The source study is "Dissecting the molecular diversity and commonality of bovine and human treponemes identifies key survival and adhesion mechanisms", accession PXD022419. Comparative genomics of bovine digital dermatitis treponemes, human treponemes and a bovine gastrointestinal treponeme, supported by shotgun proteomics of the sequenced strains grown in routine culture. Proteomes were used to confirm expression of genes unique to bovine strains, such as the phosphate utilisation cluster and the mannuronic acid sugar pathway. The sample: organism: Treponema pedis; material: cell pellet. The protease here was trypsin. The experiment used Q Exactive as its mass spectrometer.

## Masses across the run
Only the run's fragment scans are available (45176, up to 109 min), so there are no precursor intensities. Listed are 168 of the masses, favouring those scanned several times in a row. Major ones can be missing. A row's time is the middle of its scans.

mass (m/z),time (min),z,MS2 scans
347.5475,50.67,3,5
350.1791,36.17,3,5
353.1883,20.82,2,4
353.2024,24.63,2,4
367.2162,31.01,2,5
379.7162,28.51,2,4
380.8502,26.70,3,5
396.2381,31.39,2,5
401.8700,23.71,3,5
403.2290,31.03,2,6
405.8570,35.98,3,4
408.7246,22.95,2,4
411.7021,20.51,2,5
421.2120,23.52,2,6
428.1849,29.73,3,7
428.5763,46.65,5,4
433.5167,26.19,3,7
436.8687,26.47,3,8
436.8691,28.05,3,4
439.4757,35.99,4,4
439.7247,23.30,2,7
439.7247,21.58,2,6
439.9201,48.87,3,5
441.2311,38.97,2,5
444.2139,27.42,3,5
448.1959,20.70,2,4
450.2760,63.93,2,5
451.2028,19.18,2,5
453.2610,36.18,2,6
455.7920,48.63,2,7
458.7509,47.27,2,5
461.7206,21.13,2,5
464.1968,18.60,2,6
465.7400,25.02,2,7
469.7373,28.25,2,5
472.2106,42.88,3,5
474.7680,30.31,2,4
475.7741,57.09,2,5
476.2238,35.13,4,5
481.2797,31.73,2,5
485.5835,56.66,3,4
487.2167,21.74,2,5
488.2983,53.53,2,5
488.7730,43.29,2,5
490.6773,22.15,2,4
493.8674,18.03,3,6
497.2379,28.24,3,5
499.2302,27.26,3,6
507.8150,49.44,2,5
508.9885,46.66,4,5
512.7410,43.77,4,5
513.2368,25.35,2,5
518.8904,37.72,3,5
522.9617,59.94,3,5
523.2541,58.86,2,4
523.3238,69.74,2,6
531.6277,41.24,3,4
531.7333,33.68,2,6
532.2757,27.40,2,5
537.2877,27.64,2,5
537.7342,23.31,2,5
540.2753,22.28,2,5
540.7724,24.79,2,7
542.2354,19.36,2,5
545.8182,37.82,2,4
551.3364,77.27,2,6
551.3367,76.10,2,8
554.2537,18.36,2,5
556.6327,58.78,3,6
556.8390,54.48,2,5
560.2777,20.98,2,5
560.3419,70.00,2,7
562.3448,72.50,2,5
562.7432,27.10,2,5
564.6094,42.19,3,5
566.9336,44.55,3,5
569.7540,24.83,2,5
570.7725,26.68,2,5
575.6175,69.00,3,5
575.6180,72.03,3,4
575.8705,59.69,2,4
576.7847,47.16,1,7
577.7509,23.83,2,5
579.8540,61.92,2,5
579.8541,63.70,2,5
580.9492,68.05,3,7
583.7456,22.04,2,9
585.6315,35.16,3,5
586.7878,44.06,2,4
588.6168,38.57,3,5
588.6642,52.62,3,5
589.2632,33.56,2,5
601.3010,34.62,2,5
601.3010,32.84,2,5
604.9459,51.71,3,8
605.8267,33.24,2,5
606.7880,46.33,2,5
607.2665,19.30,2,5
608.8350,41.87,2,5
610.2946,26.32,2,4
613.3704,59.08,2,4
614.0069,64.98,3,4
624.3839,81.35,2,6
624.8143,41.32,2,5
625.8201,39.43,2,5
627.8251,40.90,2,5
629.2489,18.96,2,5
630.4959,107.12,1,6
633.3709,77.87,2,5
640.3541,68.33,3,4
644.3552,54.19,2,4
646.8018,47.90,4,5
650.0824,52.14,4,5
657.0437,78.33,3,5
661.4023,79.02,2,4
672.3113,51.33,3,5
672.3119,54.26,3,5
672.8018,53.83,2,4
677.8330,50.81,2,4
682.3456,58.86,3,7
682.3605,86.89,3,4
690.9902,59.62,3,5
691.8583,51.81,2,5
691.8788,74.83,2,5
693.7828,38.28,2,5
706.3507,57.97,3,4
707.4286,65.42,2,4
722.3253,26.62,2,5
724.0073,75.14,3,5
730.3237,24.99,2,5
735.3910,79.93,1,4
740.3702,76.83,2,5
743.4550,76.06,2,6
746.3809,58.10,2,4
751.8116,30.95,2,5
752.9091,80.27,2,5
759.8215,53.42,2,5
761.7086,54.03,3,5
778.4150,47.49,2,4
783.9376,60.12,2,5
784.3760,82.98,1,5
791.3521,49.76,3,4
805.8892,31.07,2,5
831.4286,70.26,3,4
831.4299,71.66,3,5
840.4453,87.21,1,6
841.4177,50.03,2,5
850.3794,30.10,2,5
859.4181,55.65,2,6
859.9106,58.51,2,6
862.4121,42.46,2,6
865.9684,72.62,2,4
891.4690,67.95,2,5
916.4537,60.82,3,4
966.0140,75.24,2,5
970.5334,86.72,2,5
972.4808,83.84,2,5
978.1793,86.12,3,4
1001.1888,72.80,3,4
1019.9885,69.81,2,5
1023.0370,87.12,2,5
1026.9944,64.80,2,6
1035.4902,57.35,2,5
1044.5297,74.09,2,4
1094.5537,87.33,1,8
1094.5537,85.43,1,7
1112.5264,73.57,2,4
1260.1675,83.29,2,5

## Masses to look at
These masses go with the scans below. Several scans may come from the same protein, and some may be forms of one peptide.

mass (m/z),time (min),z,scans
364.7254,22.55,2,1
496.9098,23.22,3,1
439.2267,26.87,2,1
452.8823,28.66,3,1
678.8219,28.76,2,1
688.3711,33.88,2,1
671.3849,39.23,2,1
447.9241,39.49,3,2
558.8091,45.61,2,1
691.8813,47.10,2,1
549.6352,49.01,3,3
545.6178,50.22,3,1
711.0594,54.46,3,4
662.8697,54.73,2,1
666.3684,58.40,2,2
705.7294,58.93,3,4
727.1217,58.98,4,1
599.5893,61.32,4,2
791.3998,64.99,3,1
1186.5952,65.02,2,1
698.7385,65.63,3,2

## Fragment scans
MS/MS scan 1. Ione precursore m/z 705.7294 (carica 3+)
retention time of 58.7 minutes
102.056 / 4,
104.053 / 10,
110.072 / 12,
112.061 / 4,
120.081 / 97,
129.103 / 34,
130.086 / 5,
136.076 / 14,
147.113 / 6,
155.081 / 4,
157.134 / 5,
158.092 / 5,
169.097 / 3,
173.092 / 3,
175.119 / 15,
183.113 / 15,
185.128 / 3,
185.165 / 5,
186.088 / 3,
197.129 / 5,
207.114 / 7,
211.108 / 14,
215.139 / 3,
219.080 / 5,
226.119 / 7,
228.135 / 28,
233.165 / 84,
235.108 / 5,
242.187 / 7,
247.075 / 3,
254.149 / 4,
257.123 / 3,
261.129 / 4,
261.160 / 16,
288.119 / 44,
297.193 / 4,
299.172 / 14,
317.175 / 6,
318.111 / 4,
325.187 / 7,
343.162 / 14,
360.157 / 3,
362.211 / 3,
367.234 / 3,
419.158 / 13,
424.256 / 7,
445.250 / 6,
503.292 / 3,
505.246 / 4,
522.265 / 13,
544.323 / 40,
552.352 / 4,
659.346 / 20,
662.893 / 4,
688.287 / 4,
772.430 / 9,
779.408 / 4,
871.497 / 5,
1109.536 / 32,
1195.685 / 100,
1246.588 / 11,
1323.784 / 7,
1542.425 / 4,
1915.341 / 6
Proposed sequence: FITADMIKPGAVVIDVGVNR
Confidence: 99%
Also possible: none close
Annotated peaks: 104.053: imm(M), 120.081: imm(F), 155.081: int(PG), 158.092: y1-NH3, 173.092: int(TA), 175.119: y1, 197.129: int(IT-H2O), 215.139: int(IT), 219.080: int(DM-CO), 226.119: int(PGA), 228.135: int(GAV), 233.165: a2, 242.187: int(IK), 247.075: int(DM), 261.160: b2, 288.119: int(TAD), 318.111: int(ADM), 325.187: int(PGAV), 360.157: int(DMI), 362.211: b3, 419.158: int(TADM), 424.256: int(PGAVV), 445.250: y4, 544.323: y5, 659.346: y6, 772.430: y7, 871.497: y8, 1195.685: y12, 1323.784: y13

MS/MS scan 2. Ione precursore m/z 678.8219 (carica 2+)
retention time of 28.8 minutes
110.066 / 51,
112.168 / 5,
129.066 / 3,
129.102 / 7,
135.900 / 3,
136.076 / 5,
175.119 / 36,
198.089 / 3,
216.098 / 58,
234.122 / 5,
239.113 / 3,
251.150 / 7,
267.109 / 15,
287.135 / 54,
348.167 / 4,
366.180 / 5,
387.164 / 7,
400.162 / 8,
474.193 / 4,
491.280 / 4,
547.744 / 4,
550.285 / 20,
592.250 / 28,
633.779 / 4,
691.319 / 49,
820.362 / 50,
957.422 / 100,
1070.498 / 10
Proposed sequence: TNALHEVGMNDR
Confidence: 99%
Also possible: none close
Annotated peaks: 175.119: y1, 198.089: b2-H2O, 216.098: b2, 239.113: int(HE-CO), 251.150: int(LH), 267.109: int(HE), 287.135: b3, 348.167: int(HEV-H2O), 366.180: int(HEV), 387.164: y3-NH3, 592.250: y5, 691.319: y6, 820.362: y7, 957.422: y8, 1070.498: y9

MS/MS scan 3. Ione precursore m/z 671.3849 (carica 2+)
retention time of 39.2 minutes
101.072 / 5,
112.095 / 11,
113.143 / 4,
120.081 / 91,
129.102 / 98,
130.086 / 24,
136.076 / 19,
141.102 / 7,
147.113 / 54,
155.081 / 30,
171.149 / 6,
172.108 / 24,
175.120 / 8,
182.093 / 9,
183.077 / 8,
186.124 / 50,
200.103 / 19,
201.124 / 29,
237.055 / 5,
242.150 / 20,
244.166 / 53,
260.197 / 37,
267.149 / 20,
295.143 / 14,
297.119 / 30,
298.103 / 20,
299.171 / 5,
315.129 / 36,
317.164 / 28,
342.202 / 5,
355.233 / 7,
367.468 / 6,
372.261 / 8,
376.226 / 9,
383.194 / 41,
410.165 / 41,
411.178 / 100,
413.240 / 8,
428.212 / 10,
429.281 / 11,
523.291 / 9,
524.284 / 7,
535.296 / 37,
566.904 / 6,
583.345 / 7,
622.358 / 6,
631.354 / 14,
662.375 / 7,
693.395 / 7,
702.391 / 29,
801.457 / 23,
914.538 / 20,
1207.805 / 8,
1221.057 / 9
Proposed sequence: QADILVAAMGKPK
Confidence: 99%
Also possible: none close
Annotated peaks: 101.072: a1, 129.102: y1-H2O, 130.086: y1-NH3, 147.113: y1, 172.108: a2, 182.093: b2-H2O, 183.077: b2-NH3, 200.103: b2, 242.150: int(VAA), 244.166: y2, 297.119: b3-H2O, 298.103: b3-NH3, 315.129: b3, 317.164: int(MGK), 342.202: int(DIL), 355.233: y3-NH3, 372.261: y3, 413.240: int(ADIL), 428.212: b4, 429.281: y4, 523.291: b5-H2O, 622.358: b6-H2O, 631.354: y6, 662.375: prec-H2O++, 693.395: b7-H2O, 702.391: y7, 801.457: y8, 914.538: y9

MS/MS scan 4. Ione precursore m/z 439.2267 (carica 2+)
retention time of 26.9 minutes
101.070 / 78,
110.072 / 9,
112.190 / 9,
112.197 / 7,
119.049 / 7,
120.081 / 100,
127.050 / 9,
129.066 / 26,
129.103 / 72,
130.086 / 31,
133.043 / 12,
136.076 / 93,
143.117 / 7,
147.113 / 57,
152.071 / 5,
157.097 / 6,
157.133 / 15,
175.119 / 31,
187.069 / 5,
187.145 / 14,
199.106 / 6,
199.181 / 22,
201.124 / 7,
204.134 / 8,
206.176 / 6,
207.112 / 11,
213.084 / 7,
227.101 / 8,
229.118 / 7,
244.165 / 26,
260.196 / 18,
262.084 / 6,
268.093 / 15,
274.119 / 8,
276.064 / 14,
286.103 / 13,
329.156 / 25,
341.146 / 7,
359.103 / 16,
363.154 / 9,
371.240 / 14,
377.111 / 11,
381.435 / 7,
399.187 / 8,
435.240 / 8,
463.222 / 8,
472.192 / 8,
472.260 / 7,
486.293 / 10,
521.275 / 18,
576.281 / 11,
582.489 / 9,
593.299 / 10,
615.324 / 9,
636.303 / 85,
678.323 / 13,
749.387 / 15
Proposed sequence: GALDC(+57.02)TIK
Confidence: 98%
Also possible: none close
Annotated peaks: 101.070: a2, 129.066: b2, 129.103: y1-H2O, 130.086: y1-NH3, 133.043: imm(C(cam)), 147.113: y1, 260.196: y2, 359.103: int(DC(+57.02)T-H2O), 377.111: int(DC(+57.02)T), 521.275: y4, 636.303: y5, 749.387: y6

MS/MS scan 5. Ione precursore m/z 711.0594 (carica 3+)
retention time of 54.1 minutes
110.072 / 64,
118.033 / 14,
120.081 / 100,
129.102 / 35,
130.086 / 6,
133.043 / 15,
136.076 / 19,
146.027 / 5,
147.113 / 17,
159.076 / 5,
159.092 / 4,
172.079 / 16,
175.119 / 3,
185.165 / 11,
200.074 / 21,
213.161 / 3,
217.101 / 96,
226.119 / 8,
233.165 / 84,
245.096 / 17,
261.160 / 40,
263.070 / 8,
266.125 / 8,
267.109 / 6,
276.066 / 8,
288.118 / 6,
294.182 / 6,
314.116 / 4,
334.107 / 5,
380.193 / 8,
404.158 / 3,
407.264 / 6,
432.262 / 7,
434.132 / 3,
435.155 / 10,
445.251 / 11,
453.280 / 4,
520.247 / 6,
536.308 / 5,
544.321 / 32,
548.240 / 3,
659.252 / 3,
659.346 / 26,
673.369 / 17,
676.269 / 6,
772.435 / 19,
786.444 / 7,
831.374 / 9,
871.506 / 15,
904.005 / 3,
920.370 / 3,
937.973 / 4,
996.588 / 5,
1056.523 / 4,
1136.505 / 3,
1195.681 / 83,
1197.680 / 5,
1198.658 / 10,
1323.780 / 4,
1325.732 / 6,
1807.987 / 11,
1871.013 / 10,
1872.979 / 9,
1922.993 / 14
Against scan 1, this peptide measures about 15.99 Da heavier. Recurring here: scan 1's y1, y4, y5, y6, y7, y8, y12 and y13.
Proposed sequence: FITADM(+15.99)IKPGAVVIDVGVNR
Confidence: 90%
Also possible: none close
Annotated peaks: 120.081: imm(F), 175.119: y1, 185.165: int(VI-CO), 213.161: int(VI), 226.119: int(PGA), 233.165: a2, 261.160: b2, 263.070: int(DM(+15.99)), 288.118: int(TAD), 334.107: int(ADM(+15.99)), 435.155: int(TADM(+15.99)), 445.251: y4, 544.321: y5, 659.346: y6, 772.435: y7, 871.506: y8, 1195.681: y12, 1323.780: y13, 1871.013: y18

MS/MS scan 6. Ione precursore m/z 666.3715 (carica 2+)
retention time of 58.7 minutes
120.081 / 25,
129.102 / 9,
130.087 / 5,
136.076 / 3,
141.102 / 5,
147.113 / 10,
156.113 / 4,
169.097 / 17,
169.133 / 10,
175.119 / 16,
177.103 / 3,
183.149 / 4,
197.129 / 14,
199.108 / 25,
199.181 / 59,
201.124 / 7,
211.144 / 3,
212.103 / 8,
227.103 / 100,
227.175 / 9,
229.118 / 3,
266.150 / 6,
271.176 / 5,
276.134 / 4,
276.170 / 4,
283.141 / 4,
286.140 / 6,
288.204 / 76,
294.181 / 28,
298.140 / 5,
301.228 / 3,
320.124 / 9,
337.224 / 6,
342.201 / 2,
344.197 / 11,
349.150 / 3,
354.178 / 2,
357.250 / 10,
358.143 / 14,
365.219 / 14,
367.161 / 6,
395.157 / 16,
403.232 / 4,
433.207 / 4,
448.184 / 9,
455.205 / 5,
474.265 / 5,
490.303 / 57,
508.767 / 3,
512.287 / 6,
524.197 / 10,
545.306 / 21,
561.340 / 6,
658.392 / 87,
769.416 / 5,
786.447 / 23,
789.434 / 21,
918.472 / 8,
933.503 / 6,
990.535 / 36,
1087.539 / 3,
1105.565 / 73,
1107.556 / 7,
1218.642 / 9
Proposed sequence: IIDGFQIAADLR
Confidence: 99%
Also possible: none close
Annotated peaks: 120.081: imm(F), 175.119: y1, 199.181: a2, 201.124: int(ID-CO), 227.175: b2, 229.118: int(ID), 271.176: y2-NH3, 276.134: int(FQ), 286.140: int(IDG), 288.204: y2, 320.124: int(DGF), 342.201: b3, 403.232: y3, 433.207: int(IDGF), 448.184: int(DGFQ), 474.265: y4, 545.306: y5, 658.392: y6, 769.416: b7-H2O, 786.447: y7, 933.503: y8, 990.535: y9, 1087.539: y10-H2O, 1105.565: y10, 1218.642: y11

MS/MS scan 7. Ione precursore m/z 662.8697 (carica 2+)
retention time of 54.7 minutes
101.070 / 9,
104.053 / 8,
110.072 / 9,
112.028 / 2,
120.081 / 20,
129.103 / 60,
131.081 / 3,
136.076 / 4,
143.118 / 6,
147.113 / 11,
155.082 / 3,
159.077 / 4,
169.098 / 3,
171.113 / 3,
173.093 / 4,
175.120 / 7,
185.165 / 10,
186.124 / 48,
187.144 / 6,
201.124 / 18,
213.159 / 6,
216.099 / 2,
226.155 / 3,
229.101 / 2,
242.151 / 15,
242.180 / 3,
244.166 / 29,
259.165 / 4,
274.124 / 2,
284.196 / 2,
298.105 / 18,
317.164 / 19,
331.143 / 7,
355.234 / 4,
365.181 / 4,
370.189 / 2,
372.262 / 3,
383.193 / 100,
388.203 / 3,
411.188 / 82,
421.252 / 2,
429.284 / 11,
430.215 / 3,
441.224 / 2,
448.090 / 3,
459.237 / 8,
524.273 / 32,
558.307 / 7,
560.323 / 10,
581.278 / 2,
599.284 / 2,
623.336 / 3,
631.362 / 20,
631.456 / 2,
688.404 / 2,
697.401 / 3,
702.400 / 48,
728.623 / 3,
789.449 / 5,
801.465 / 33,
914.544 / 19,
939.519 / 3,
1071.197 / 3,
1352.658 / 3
Compared with scan 3, this peptide measures about 17.03 Da lighter. The peaks in common include that scan's y1, y2, y3, y4, y6, y7, y8 and y9. Moved by the same mass: that scan's b3 to 298.105, b4 to 411.188.
Proposed sequence: (-17.03)-QADILVAAMGKPK
Confidence: 99%
Also possible: none close
Annotated peaks: 101.070: imm(Q), 104.053: imm(M), 129.103: y1-H2O, 143.118: int(VA-CO), 147.113: y1, 155.082: a2, 171.113: int(VA), 185.165: int(LV-CO), 186.124: int(GK), 213.159: int(LV), 226.155: y2-H2O, 242.151: int(VAA), 244.166: y2, 274.124: int(AAM), 284.196: int(LVA), 298.105: b3, 317.164: int(MGK), 331.143: int(AAMG), 355.234: y3-NH3, 372.262: y3, 383.193: a4, 388.203: int(AMGK), 411.188: b4, 429.284: y4, 524.273: b5, 560.323: y5, 623.336: b6, 631.362: y6, 702.400: y7, 801.465: y8, 914.544: y9

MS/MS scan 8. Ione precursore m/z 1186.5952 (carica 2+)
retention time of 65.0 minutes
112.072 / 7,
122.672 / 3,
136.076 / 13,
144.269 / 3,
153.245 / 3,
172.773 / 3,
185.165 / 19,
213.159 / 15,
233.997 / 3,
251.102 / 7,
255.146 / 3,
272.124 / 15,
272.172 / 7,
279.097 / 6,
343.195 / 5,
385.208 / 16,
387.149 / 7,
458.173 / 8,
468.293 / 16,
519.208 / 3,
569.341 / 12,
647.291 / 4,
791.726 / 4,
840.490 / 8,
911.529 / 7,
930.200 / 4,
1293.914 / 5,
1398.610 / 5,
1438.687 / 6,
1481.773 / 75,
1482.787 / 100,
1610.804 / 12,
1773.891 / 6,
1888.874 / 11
Proposed sequence: LVGDVDYEPAC(+57.02)EIASAITPVPR
Confidence: 99%
Also possible: none close
Annotated peaks: 136.076: imm(Y), 185.165: a2, 213.159: b2, 251.102: int(DY-CO), 255.146: y2-NH3, 272.124: int(VGD), 272.172: y2, 279.097: int(DY), 343.195: int(IASA), 385.208: b4, 387.149: int(GDVD), 458.173: int(EPAC(+57.02)), 468.293: y4, 569.341: y5, 840.490: y8, 911.529: y9, 1481.773: y14, 1482.787: y14 isotope, 1610.804: y15, 1773.891: y16

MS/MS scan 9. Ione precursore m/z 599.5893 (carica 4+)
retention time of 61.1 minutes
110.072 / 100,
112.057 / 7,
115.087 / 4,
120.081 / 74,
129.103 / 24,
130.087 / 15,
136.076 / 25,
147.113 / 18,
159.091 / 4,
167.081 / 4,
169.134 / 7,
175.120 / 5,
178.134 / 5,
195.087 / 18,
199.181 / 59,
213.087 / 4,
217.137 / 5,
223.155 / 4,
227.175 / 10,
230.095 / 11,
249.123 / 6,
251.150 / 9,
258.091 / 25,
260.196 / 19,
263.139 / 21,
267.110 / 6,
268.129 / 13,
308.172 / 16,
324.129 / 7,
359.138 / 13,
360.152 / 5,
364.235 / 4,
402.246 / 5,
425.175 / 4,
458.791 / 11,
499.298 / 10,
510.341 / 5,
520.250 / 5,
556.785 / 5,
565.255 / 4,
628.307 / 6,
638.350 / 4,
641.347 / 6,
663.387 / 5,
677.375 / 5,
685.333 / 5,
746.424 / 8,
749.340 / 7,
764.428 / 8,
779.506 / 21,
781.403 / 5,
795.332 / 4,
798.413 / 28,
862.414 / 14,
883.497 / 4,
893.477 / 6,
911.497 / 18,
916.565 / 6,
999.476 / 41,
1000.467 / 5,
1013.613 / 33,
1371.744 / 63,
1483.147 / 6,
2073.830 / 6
Proposed sequence: LLLGHETFIPC(+57.02)TPHGVIHLLK
Confidence: 99%
Also possible: none close
Annotated peaks: 110.072: imm(H), 120.081: imm(F), 129.103: y1-H2O, 130.087: y1-NH3, 147.113: y1, 195.087: int(GH), 199.181: a2, 223.155: int(IH-CO), 227.175: b2, 230.095: int(PC(+57.02)-CO), 249.123: int(TF), 251.150: int(IH), 258.091: int(PC(+57.02)), 260.196: y2, 267.110: int(HE), 308.172: int(LGH), 324.129: int(GHE), 359.138: int(PC(+57.02)T), 364.235: int(IHL), 425.175: int(GHET), 458.791: y8++, 510.341: y4, 641.347: b11++, 663.387: b6, 677.375: y12-H2O++, 746.424: b7-H2O, 764.428: b7, 779.506: y7, 883.497: a8, 893.477: b8-H2O, 911.497: b8, 916.565: y8, 1013.613: y9, 1371.744: y12

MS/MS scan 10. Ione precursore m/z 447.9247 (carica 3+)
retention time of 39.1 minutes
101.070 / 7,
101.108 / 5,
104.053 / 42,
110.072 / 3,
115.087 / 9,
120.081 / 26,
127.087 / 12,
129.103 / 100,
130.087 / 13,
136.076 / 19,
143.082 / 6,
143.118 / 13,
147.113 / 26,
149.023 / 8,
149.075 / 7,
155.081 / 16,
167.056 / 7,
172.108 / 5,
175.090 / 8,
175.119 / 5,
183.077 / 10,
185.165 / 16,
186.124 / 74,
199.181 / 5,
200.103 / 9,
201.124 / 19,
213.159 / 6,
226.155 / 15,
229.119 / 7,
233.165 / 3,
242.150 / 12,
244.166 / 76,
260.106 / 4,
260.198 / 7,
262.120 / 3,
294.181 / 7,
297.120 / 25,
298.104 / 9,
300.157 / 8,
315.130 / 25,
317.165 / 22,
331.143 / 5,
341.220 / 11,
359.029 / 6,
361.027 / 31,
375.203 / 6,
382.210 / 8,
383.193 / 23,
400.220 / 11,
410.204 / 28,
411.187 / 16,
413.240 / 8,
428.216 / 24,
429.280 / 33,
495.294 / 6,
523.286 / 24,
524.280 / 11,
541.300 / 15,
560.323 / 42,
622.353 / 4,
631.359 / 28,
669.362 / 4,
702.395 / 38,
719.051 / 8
Same neutral mass as scan 3, in a different charge state and at about the same time. Shared peaks include that scan's b2, b3, b4, y1, y2, y4, y6 and y7.
Proposed sequence: QADILVAAMGKPK
Confidence: 99%
Also possible: none close
Annotated peaks: 101.070: a1, 101.108: imm(K), 104.053: imm(M), 115.087: int(AA-CO), 129.103: y1-H2O, 130.087: y1-NH3, 143.082: int(AA), 147.113: y1, 172.108: a2, 183.077: b2-NH3, 185.165: int(LV-CO), 186.124: int(GK), 200.103: b2, 201.124: int(DI-CO), 213.159: int(LV), 226.155: y2-H2O, 229.119: int(DI), 242.150: int(VAA), 244.166: y2, 260.106: int(AMG), 297.120: b3-H2O, 298.104: b3-NH3, 300.157: int(ADI), 315.130: b3, 317.165: int(MGK), 331.143: int(AAMG), 400.220: a4, 410.204: b4-H2O, 411.187: b4-NH3, 413.240: int(ADIL), 428.216: b4, 429.280: y4, 523.286: b5-H2O, 541.300: b5, 560.323: y5, 622.353: b6-H2O, 631.359: y6, 702.395: y7

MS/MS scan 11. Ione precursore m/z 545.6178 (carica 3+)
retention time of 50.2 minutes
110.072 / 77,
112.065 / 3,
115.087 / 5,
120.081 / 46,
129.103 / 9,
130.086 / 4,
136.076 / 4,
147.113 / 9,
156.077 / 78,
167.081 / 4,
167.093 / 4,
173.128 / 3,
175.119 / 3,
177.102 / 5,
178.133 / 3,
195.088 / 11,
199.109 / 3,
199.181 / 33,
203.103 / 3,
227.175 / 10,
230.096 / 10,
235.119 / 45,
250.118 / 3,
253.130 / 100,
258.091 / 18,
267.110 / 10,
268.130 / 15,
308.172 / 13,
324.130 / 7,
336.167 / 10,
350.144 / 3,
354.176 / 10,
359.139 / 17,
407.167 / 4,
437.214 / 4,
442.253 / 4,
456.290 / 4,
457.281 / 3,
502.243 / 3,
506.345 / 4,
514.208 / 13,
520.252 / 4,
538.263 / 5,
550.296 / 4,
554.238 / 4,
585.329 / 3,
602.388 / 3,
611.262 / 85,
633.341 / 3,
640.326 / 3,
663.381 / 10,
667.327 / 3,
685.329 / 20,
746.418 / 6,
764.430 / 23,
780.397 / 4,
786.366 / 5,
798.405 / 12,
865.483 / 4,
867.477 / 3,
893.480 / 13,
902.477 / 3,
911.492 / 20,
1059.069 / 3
Compared with scan 9, this peptide measures about 760.50 Da lighter. Shared peaks include that scan's b2, b6, b7 and b8. Moved by the same mass: scan 9's y12 to 611.262 (y5 here).
Proposed sequence: LLLGHETFIPC(+57.02)TPH
Confidence: 99%
Also possible: none close
Annotated peaks: 110.072: imm(H), 120.081: imm(F), 156.077: y1, 167.093: int(GH-CO), 195.088: int(GH), 199.109: int(TP), 199.181: a2, 227.175: b2, 230.096: int(PC(+57.02)-CO), 235.119: y2-H2O, 253.130: y2, 258.091: int(PC(+57.02)), 267.110: int(HE), 308.172: int(LGH), 324.130: int(GHE), 336.167: y3-H2O, 354.176: y3, 359.139: int(PC(+57.02)T), 437.214: int(LGHE), 514.208: y4, 611.262: y5, 663.381: b6, 746.418: b7-H2O, 764.430: b7, 893.480: b8-H2O, 911.492: b8

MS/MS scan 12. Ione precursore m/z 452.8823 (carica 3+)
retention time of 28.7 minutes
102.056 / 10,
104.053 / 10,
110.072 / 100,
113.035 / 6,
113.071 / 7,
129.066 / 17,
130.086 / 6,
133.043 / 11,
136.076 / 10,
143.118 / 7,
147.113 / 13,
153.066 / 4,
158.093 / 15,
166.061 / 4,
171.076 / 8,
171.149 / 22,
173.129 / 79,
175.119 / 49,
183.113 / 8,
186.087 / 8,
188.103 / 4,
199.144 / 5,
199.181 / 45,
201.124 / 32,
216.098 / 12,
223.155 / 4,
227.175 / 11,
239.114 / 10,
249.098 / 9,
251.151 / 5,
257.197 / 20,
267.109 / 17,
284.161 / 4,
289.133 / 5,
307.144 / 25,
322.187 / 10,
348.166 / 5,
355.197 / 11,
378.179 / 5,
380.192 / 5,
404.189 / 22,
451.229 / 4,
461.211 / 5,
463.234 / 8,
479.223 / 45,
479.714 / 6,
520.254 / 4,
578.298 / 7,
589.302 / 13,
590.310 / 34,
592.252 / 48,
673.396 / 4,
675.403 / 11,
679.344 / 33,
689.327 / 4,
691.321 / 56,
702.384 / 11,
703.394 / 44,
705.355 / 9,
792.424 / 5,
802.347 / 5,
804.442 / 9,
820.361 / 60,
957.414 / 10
The same neutral mass as scan 2, at another charge and at about the same time. The peaks in common include that scan's b2, y1, y5, y6, y7 and y8.
Proposed sequence: TNALHEVGMNDR
Confidence: 99%
Also possible: none close
Annotated peaks: 102.056: imm(E), 104.053: imm(M), 110.072: imm(H), 158.093: y1-NH3, 175.119: y1, 186.087: int(NA), 188.103: a2, 216.098: b2, 223.155: int(LH-CO), 239.114: int(HE-CO), 249.098: int(HE-H2O), 251.151: int(LH), 267.109: int(HE), 322.187: int(ALH), 380.192: int(LHE), 404.189: y3, 451.229: int(ALHE), 520.254: b5-NH3, 592.252: y5, 691.321: y6, 802.347: y7-H2O, 820.361: y7, 957.414: y8

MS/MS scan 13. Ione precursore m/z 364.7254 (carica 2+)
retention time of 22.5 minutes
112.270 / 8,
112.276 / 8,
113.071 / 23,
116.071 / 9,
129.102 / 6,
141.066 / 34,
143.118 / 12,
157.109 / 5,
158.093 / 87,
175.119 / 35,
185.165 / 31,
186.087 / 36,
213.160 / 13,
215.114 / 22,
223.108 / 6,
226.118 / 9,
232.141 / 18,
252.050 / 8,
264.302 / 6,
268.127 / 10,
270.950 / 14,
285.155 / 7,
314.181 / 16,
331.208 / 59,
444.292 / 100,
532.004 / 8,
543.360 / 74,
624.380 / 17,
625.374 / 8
Proposed sequence: NAVIVGR
Confidence: 99%
Also possible: none close
Annotated peaks: 157.109: y1-H2O, 158.093: a2, 175.119: y1, 185.165: int(VI-CO), 186.087: b2, 213.160: int(VI), 215.114: y2-NH3, 232.141: y2, 268.127: b3-NH3, 285.155: b3, 314.181: y3-NH3, 331.208: y3, 444.292: y4, 543.360: y5

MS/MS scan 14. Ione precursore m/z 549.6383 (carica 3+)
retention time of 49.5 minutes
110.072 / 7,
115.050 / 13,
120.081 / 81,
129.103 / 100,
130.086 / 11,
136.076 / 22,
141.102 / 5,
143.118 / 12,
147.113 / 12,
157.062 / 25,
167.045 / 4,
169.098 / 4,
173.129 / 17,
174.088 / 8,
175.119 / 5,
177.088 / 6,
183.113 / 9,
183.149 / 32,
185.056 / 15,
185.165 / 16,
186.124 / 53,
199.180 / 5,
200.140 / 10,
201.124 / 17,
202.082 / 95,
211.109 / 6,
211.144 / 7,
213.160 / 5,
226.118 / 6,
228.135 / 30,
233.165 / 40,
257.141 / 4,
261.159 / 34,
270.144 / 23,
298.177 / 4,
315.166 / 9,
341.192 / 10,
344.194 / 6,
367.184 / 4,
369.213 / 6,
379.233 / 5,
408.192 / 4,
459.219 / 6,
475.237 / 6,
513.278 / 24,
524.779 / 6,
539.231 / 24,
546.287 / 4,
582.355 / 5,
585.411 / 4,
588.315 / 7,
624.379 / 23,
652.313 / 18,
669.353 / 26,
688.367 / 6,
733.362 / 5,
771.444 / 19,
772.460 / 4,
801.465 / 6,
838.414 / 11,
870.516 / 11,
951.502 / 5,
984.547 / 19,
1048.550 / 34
Proposed sequence: SNIVGKPLSVLMM(+15.99)NK
Confidence: 95%
Also possible: SNIVGKPLSVLM(+15.99)MNK (5%)
Annotated peaks (best match): 129.103: y1-H2O, 130.086: y1-NH3, 147.113: y1, 174.088: a2, 185.056: b2-NH3, 202.082: b2, 261.159: y2, 298.177: int(PLS), 315.166: b3, 344.194: y3-CH4SO, 408.192: y3, 475.237: y4-CH4SO, 524.779: y9++, 539.231: y4, 588.315: y5-CH4SO, 652.313: y5, 838.414: y7, 951.502: y8, 1048.550: y9

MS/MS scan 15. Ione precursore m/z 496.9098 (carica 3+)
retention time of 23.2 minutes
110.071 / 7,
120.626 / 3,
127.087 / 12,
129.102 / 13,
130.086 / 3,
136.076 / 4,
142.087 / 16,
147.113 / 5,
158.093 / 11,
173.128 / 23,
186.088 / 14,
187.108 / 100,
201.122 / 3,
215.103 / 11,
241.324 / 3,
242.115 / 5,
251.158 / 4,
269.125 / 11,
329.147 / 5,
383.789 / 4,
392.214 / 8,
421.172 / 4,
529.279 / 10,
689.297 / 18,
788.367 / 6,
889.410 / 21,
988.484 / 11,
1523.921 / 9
Proposed sequence: DVNATVTVC(+57.02)HSGTK
Confidence: 99%
Also possible: none close
Annotated peaks: 110.071: imm(H), 129.102: y1-H2O, 130.086: y1-NH3, 147.113: y1, 158.093: int(NA-CO), 173.128: int(TV-CO), 186.088: int(NA), 187.108: a2, 201.122: int(TV), 215.103: b2, 329.147: b3, 392.214: y4, 529.279: y5, 689.297: y6, 788.367: y7, 889.410: y8, 988.484: y9

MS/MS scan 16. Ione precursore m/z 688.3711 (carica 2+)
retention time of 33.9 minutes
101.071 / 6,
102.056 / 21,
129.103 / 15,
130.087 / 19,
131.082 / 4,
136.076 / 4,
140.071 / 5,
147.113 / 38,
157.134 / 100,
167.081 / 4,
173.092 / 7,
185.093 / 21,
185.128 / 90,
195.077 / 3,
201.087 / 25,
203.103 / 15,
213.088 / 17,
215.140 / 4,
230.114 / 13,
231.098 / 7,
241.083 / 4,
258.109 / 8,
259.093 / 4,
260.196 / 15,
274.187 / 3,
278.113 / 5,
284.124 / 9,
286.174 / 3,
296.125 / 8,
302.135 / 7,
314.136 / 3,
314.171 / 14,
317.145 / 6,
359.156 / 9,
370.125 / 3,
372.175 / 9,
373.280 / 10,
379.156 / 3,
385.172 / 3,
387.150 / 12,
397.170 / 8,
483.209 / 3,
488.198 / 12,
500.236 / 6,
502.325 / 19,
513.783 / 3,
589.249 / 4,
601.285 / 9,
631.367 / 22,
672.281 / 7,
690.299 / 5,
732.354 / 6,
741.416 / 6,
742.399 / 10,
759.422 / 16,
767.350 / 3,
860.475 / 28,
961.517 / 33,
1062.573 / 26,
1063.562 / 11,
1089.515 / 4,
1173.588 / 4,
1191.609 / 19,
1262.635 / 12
Proposed sequence: LAETTTQEELIK
Confidence: 99%
Also possible: none close
Annotated peaks: 101.071: imm(Q), 102.056: imm(E), 129.103: y1-H2O, 130.087: y1-NH3, 147.113: y1, 157.134: a2, 173.092: int(AE-CO), 185.093: int(TT-H2O), 185.128: b2, 201.087: int(AE), 203.103: int(TT), 213.088: int(ET-H2O), 230.114: int(TQ), 231.098: int(ET), 241.083: int(EE-H2O), 258.109: int(QE), 259.093: int(EE), 260.196: y2, 284.124: int(AET-H2O), 286.174: a3, 302.135: int(AET), 314.171: b3, 359.156: int(TQE), 372.175: int(EEL), 373.280: y3, 387.150: int(QEE), 488.198: int(TQEE), 500.236: int(QEEL), 502.325: y4, 631.367: y5, 741.416: y6-H2O, 742.399: y6-NH3, 759.422: y6, 860.475: y7, 961.517: y8, 1062.573: y9, 1173.588: y10-H2O, 1191.609: y10, 1262.635: y11

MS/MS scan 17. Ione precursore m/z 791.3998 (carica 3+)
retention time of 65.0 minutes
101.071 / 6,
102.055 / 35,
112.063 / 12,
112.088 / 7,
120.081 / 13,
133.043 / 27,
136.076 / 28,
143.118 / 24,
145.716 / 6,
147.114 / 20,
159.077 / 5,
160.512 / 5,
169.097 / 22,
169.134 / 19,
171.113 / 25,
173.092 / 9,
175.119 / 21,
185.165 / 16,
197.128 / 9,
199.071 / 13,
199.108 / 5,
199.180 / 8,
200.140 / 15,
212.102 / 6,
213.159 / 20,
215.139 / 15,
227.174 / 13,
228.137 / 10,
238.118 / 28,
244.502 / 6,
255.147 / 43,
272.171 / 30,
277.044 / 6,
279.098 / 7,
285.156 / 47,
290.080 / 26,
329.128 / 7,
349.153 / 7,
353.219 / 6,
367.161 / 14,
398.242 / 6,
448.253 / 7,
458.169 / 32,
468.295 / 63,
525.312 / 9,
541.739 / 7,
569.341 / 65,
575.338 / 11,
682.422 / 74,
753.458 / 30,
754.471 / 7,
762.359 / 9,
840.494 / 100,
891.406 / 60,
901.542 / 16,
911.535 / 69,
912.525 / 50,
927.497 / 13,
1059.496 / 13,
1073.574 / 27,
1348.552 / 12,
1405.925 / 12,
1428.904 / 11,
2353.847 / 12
The same neutral mass as scan 8, at another charge and at about the same time. The peaks in common include scan 8's b2, y2, y4, y5, y8 and y9.
Proposed sequence: LVGDVDYEPAC(+57.02)EIASAITPVPR
Confidence: 99%
Also possible: none close
Annotated peaks: 102.055: imm(E), 112.088: imm(R-NH3), 133.043: imm(C(cam)), 136.076: imm(Y), 159.077: int(AS), 169.097: int(PA), 169.134: int(PV-CO), 171.113: int(TP-CO), 175.119: y1, 185.165: a2, 197.128: int(PV), 199.108: int(TP), 213.159: b2, 215.139: int(IT), 255.147: y2-NH3, 272.171: y2, 279.098: int(DY), 290.080: int(C(+57.02)E), 329.128: int(PAC(+57.02)), 458.169: int(EPAC(+57.02)), 468.295: y4, 569.341: y5, 682.422: y6, 753.458: y7, 762.359: b7, 840.494: y8, 891.406: b8, 911.535: y9, 1059.496: b10, 1348.552: b12

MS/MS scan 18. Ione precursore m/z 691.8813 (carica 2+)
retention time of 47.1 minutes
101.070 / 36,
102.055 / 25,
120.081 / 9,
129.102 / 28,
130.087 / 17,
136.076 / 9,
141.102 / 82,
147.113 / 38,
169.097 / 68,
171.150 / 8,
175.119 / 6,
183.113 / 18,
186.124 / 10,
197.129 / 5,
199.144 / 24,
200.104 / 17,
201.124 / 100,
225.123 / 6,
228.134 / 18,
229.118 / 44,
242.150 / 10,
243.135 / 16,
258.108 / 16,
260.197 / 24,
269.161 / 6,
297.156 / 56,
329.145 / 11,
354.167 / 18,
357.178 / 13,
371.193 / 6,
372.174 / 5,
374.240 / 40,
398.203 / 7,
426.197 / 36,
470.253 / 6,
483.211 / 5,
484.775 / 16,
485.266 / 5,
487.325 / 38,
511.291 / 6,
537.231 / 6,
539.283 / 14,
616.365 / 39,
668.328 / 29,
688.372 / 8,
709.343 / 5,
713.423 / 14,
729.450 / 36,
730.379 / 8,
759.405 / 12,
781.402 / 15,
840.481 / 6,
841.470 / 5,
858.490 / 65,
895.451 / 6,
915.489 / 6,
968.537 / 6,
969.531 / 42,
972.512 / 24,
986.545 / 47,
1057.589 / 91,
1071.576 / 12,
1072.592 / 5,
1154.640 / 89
Proposed sequence: VEPAQELELNLK
Confidence: 99%
Also possible: none close
Annotated peaks: 101.070: imm(Q), 102.055: imm(E), 129.102: y1-H2O, 130.087: y1-NH3, 141.102: int(PA-CO), 147.113: y1, 169.097: int(PA), 200.104: int(AQ), 201.124: a2, 225.123: int(EL-H2O), 228.134: int(LN), 229.118: b2, 243.135: int(EL), 258.108: int(QE), 260.197: y2, 297.156: int(PAQ), 329.145: int(AQE), 354.167: int(ELE-H2O), 357.178: int(ELN), 371.193: int(QEL), 372.174: int(ELE), 374.240: y3, 426.197: int(EPAQ), 484.775: y8-H2O++, 485.266: y8-NH3++, 487.325: y4, 539.283: int(PAQEL), 616.365: y5, 668.328: int(PAQELE), 729.450: y6, 840.481: y7-H2O, 841.470: y7-NH3, 858.490: y7, 968.537: y8-H2O, 969.531: y8-NH3, 986.545: y8, 1057.589: y9, 1154.640: y10

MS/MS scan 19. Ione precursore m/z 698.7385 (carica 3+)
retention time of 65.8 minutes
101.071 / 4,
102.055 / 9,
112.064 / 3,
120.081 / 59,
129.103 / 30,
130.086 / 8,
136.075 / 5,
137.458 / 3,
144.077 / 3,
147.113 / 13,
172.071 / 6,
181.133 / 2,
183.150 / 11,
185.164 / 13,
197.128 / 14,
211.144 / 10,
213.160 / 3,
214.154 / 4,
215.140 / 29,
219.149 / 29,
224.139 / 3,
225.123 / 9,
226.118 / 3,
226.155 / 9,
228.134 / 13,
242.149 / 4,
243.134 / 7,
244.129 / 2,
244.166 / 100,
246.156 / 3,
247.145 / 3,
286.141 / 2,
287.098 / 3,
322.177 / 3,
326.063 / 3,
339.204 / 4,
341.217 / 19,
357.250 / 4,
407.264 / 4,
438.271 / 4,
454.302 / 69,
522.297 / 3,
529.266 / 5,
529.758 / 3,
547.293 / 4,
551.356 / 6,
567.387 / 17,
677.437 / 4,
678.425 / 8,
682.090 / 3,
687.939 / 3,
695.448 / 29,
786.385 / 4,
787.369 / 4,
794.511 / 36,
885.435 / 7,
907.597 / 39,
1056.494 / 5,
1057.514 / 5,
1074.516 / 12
Proposed sequence: ELNGDKFVNGILVQLPLPK
Confidence: 99%
Also possible: none close
Annotated peaks: 101.071: imm(Q), 102.055: a1, 120.081: imm(F), 129.103: y1-H2O, 130.086: y1-NH3, 144.077: int(NG-CO), 147.113: y1, 172.071: int(NG), 183.150: int(LP-CO), 185.164: int(LV-CO), 211.144: int(LP), 213.160: int(LV), 214.154: int(QL-CO), 215.140: a2, 219.149: int(FV-CO), 225.123: b2-H2O, 226.155: y2-H2O, 228.134: int(LN), 242.149: int(QL), 243.134: b2, 244.129: int(DK), 244.166: y2, 247.145: int(FV), 287.098: int(NGD), 339.204: int(QLP), 341.217: int(LVQ), 357.250: y3, 438.271: int(VQLP), 454.302: y4, 567.387: y5, 678.425: y6-NH3, 695.448: y6, 786.385: b7-H2O, 787.369: b7-NH3, 794.511: y7, 907.597: y8, 1074.516: b10

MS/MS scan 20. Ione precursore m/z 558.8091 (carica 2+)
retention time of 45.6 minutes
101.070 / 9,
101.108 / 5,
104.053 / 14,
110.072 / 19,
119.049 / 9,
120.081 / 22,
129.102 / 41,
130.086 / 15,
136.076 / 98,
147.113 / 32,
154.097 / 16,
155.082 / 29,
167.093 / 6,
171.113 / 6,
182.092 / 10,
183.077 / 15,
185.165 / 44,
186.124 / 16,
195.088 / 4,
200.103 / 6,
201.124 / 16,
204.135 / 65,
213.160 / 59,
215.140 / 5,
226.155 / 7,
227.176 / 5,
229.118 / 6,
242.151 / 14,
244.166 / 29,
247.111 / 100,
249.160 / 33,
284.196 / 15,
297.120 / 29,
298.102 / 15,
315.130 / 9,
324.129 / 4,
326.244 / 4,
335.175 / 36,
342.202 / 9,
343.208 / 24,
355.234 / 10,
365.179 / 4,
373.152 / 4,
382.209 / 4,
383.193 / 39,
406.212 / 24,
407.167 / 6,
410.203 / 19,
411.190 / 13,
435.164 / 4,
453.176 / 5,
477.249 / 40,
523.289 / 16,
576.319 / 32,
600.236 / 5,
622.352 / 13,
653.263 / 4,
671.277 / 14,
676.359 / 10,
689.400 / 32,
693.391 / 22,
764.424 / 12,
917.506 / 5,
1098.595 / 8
Against scan 10, this peptide measures about 225.15 Da lighter. Shared peaks include scan 10's b2, b3 and y1. Moved by the same mass: scan 10's y4 to 204.135 (y2 here), y5 to 335.175 (y3 here), y6 to 406.212 (y4 here), y7 to 477.249 (y5 here).
Proposed sequence: QADILVAAMGK
Confidence: 99%
Also possible: none close
Annotated peaks: 101.070: a1, 101.108: imm(K), 104.053: imm(M), 129.102: y1-H2O, 130.086: y1-NH3, 147.113: y1, 182.092: b2-H2O, 183.077: b2-NH3, 186.124: y2-H2O, 200.103: b2, 204.135: y2, 242.151: int(VAA), 284.196: int(LVA), 297.120: b3-H2O, 298.102: b3-NH3, 315.130: b3, 326.244: int(ILV), 335.175: y3, 342.202: int(DIL), 355.234: int(LVAA), 406.212: y4, 410.203: b4-H2O, 411.190: b4-NH3, 477.249: y5, 523.289: b5-H2O, 576.319: y6, 622.352: b6-H2O, 689.400: y7, 693.391: b7-H2O, 764.424: b8-H2O, 917.506: y9

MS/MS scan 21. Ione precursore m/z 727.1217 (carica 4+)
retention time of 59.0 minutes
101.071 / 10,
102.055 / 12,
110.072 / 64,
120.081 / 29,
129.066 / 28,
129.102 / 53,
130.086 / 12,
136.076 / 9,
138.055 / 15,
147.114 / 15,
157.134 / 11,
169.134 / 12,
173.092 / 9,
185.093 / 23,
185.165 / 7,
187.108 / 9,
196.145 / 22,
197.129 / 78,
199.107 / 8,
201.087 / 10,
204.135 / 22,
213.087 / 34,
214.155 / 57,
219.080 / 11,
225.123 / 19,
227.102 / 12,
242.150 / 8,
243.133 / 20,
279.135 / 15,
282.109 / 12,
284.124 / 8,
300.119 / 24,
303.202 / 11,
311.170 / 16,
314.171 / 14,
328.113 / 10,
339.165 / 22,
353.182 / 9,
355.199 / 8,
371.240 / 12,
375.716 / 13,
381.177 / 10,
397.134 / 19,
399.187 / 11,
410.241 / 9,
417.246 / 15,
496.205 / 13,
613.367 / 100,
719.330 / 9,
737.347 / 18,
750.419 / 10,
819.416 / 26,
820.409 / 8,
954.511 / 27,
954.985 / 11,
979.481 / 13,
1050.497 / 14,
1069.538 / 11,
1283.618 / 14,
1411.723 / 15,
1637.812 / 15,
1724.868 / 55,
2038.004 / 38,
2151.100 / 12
Proposed sequence: QIDPDSVIEAISPEKDVDGFHPVNVGK
Confidence: 99%
Also possible: none close
Annotated peaks: 101.071: a1, 102.055: imm(E), 110.072: imm(H), 120.081: imm(F), 129.102: y1-H2O, 130.086: y1-NH3, 147.114: y1, 169.134: int(PV-CO), 173.092: int(EA-CO), 185.093: int(SP), 187.108: y2-NH3, 197.129: int(PV), 199.107: int(PE-CO), 201.087: int(EA), 204.135: y2, 213.087: int(DP), 214.155: a2, 225.123: b2-NH3, 227.102: int(PE), 242.150: b2, 243.133: int(IE), 282.109: int(PDS-H2O), 300.119: int(PDS), 303.202: y3, 311.170: int(PVN), 314.171: int(IEA), 328.113: int(DPD), 339.165: b3-H2O, 355.199: int(PEK), 375.716: y7++, 399.187: int(PDSV), 410.241: int(PVNV), 417.246: y4, 613.367: y6, 737.347: b7-H2O, 750.419: y7, 819.416: y15++, 954.511: y9, 954.985: y18++, 979.481: b9-H2O, 1050.497: b10-H2O, 1069.538: y10, 1283.618: y12, 1411.723: y13, 1637.812: y15, 1724.868: y16, 2038.004: y19, 2151.100: y20

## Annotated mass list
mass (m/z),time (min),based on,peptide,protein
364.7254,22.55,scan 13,NAVIVGR,folD
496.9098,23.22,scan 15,DVNATVTVC(+57.02)HSGTK,folD
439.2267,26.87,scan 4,GALDC(+57.02)TIK,citD
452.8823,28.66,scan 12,TNALHEVGMNDR,folD
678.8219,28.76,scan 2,TNALHEVGMNDR,folD
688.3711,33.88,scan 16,LAETTTQEELIK,folD
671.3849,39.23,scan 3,QADILVAAMGKPK,folD
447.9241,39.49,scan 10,QADILVAAMGKPK,folD
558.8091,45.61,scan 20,QADILVAAMGK,folD
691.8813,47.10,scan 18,VEPAQELELNLK,citD
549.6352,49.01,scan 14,SNIVGKPLSVLMM(+15.99)NK (site uncertain),folD
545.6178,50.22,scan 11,LLLGHETFIPC(+57.02)TPH,folD
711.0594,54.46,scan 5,FITADM(+15.99)IKPGAVVIDVGVNR,folD
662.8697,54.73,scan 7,(-17.03)-QADILVAAMGKPK,folD
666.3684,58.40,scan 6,IIDGFQIAADLR,folD
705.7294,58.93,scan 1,FITADMIKPGAVVIDVGVNR,folD
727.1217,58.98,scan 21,QIDPDSVIEAISPEKDVDGFHPVNVGK,folD
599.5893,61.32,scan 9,LLLGHETFIPC(+57.02)TPHGVIHLLK,folD
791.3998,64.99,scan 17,LVGDVDYEPAC(+57.02)EIASAITPVPR,folD
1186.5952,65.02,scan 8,LVGDVDYEPAC(+57.02)EIASAITPVPR,folD
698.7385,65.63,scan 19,ELNGDKFVNGILVQLPLPK,folD

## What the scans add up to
- Scans 1, 2, 3, 5, 6, 7, 8, 9, 10, 11, 12, 13, 14, 15, 16, 17, 19, 20 and 21: 14 peptides of Bifunctional protein FolD (folD, S5ZWL1, Treponema pedis). These scans cover residues 5-16, 54-65, 69-80, 84-150, 160-195, 203-235 and 247-268 of its 293 residues.
- Scans 4 and 18: 2 peptides of Citrate lyase subunit gamma (citD, S6A1G8, Treponema pedis). These scans cover residues 21-32 and 67-74 of its 87 residues.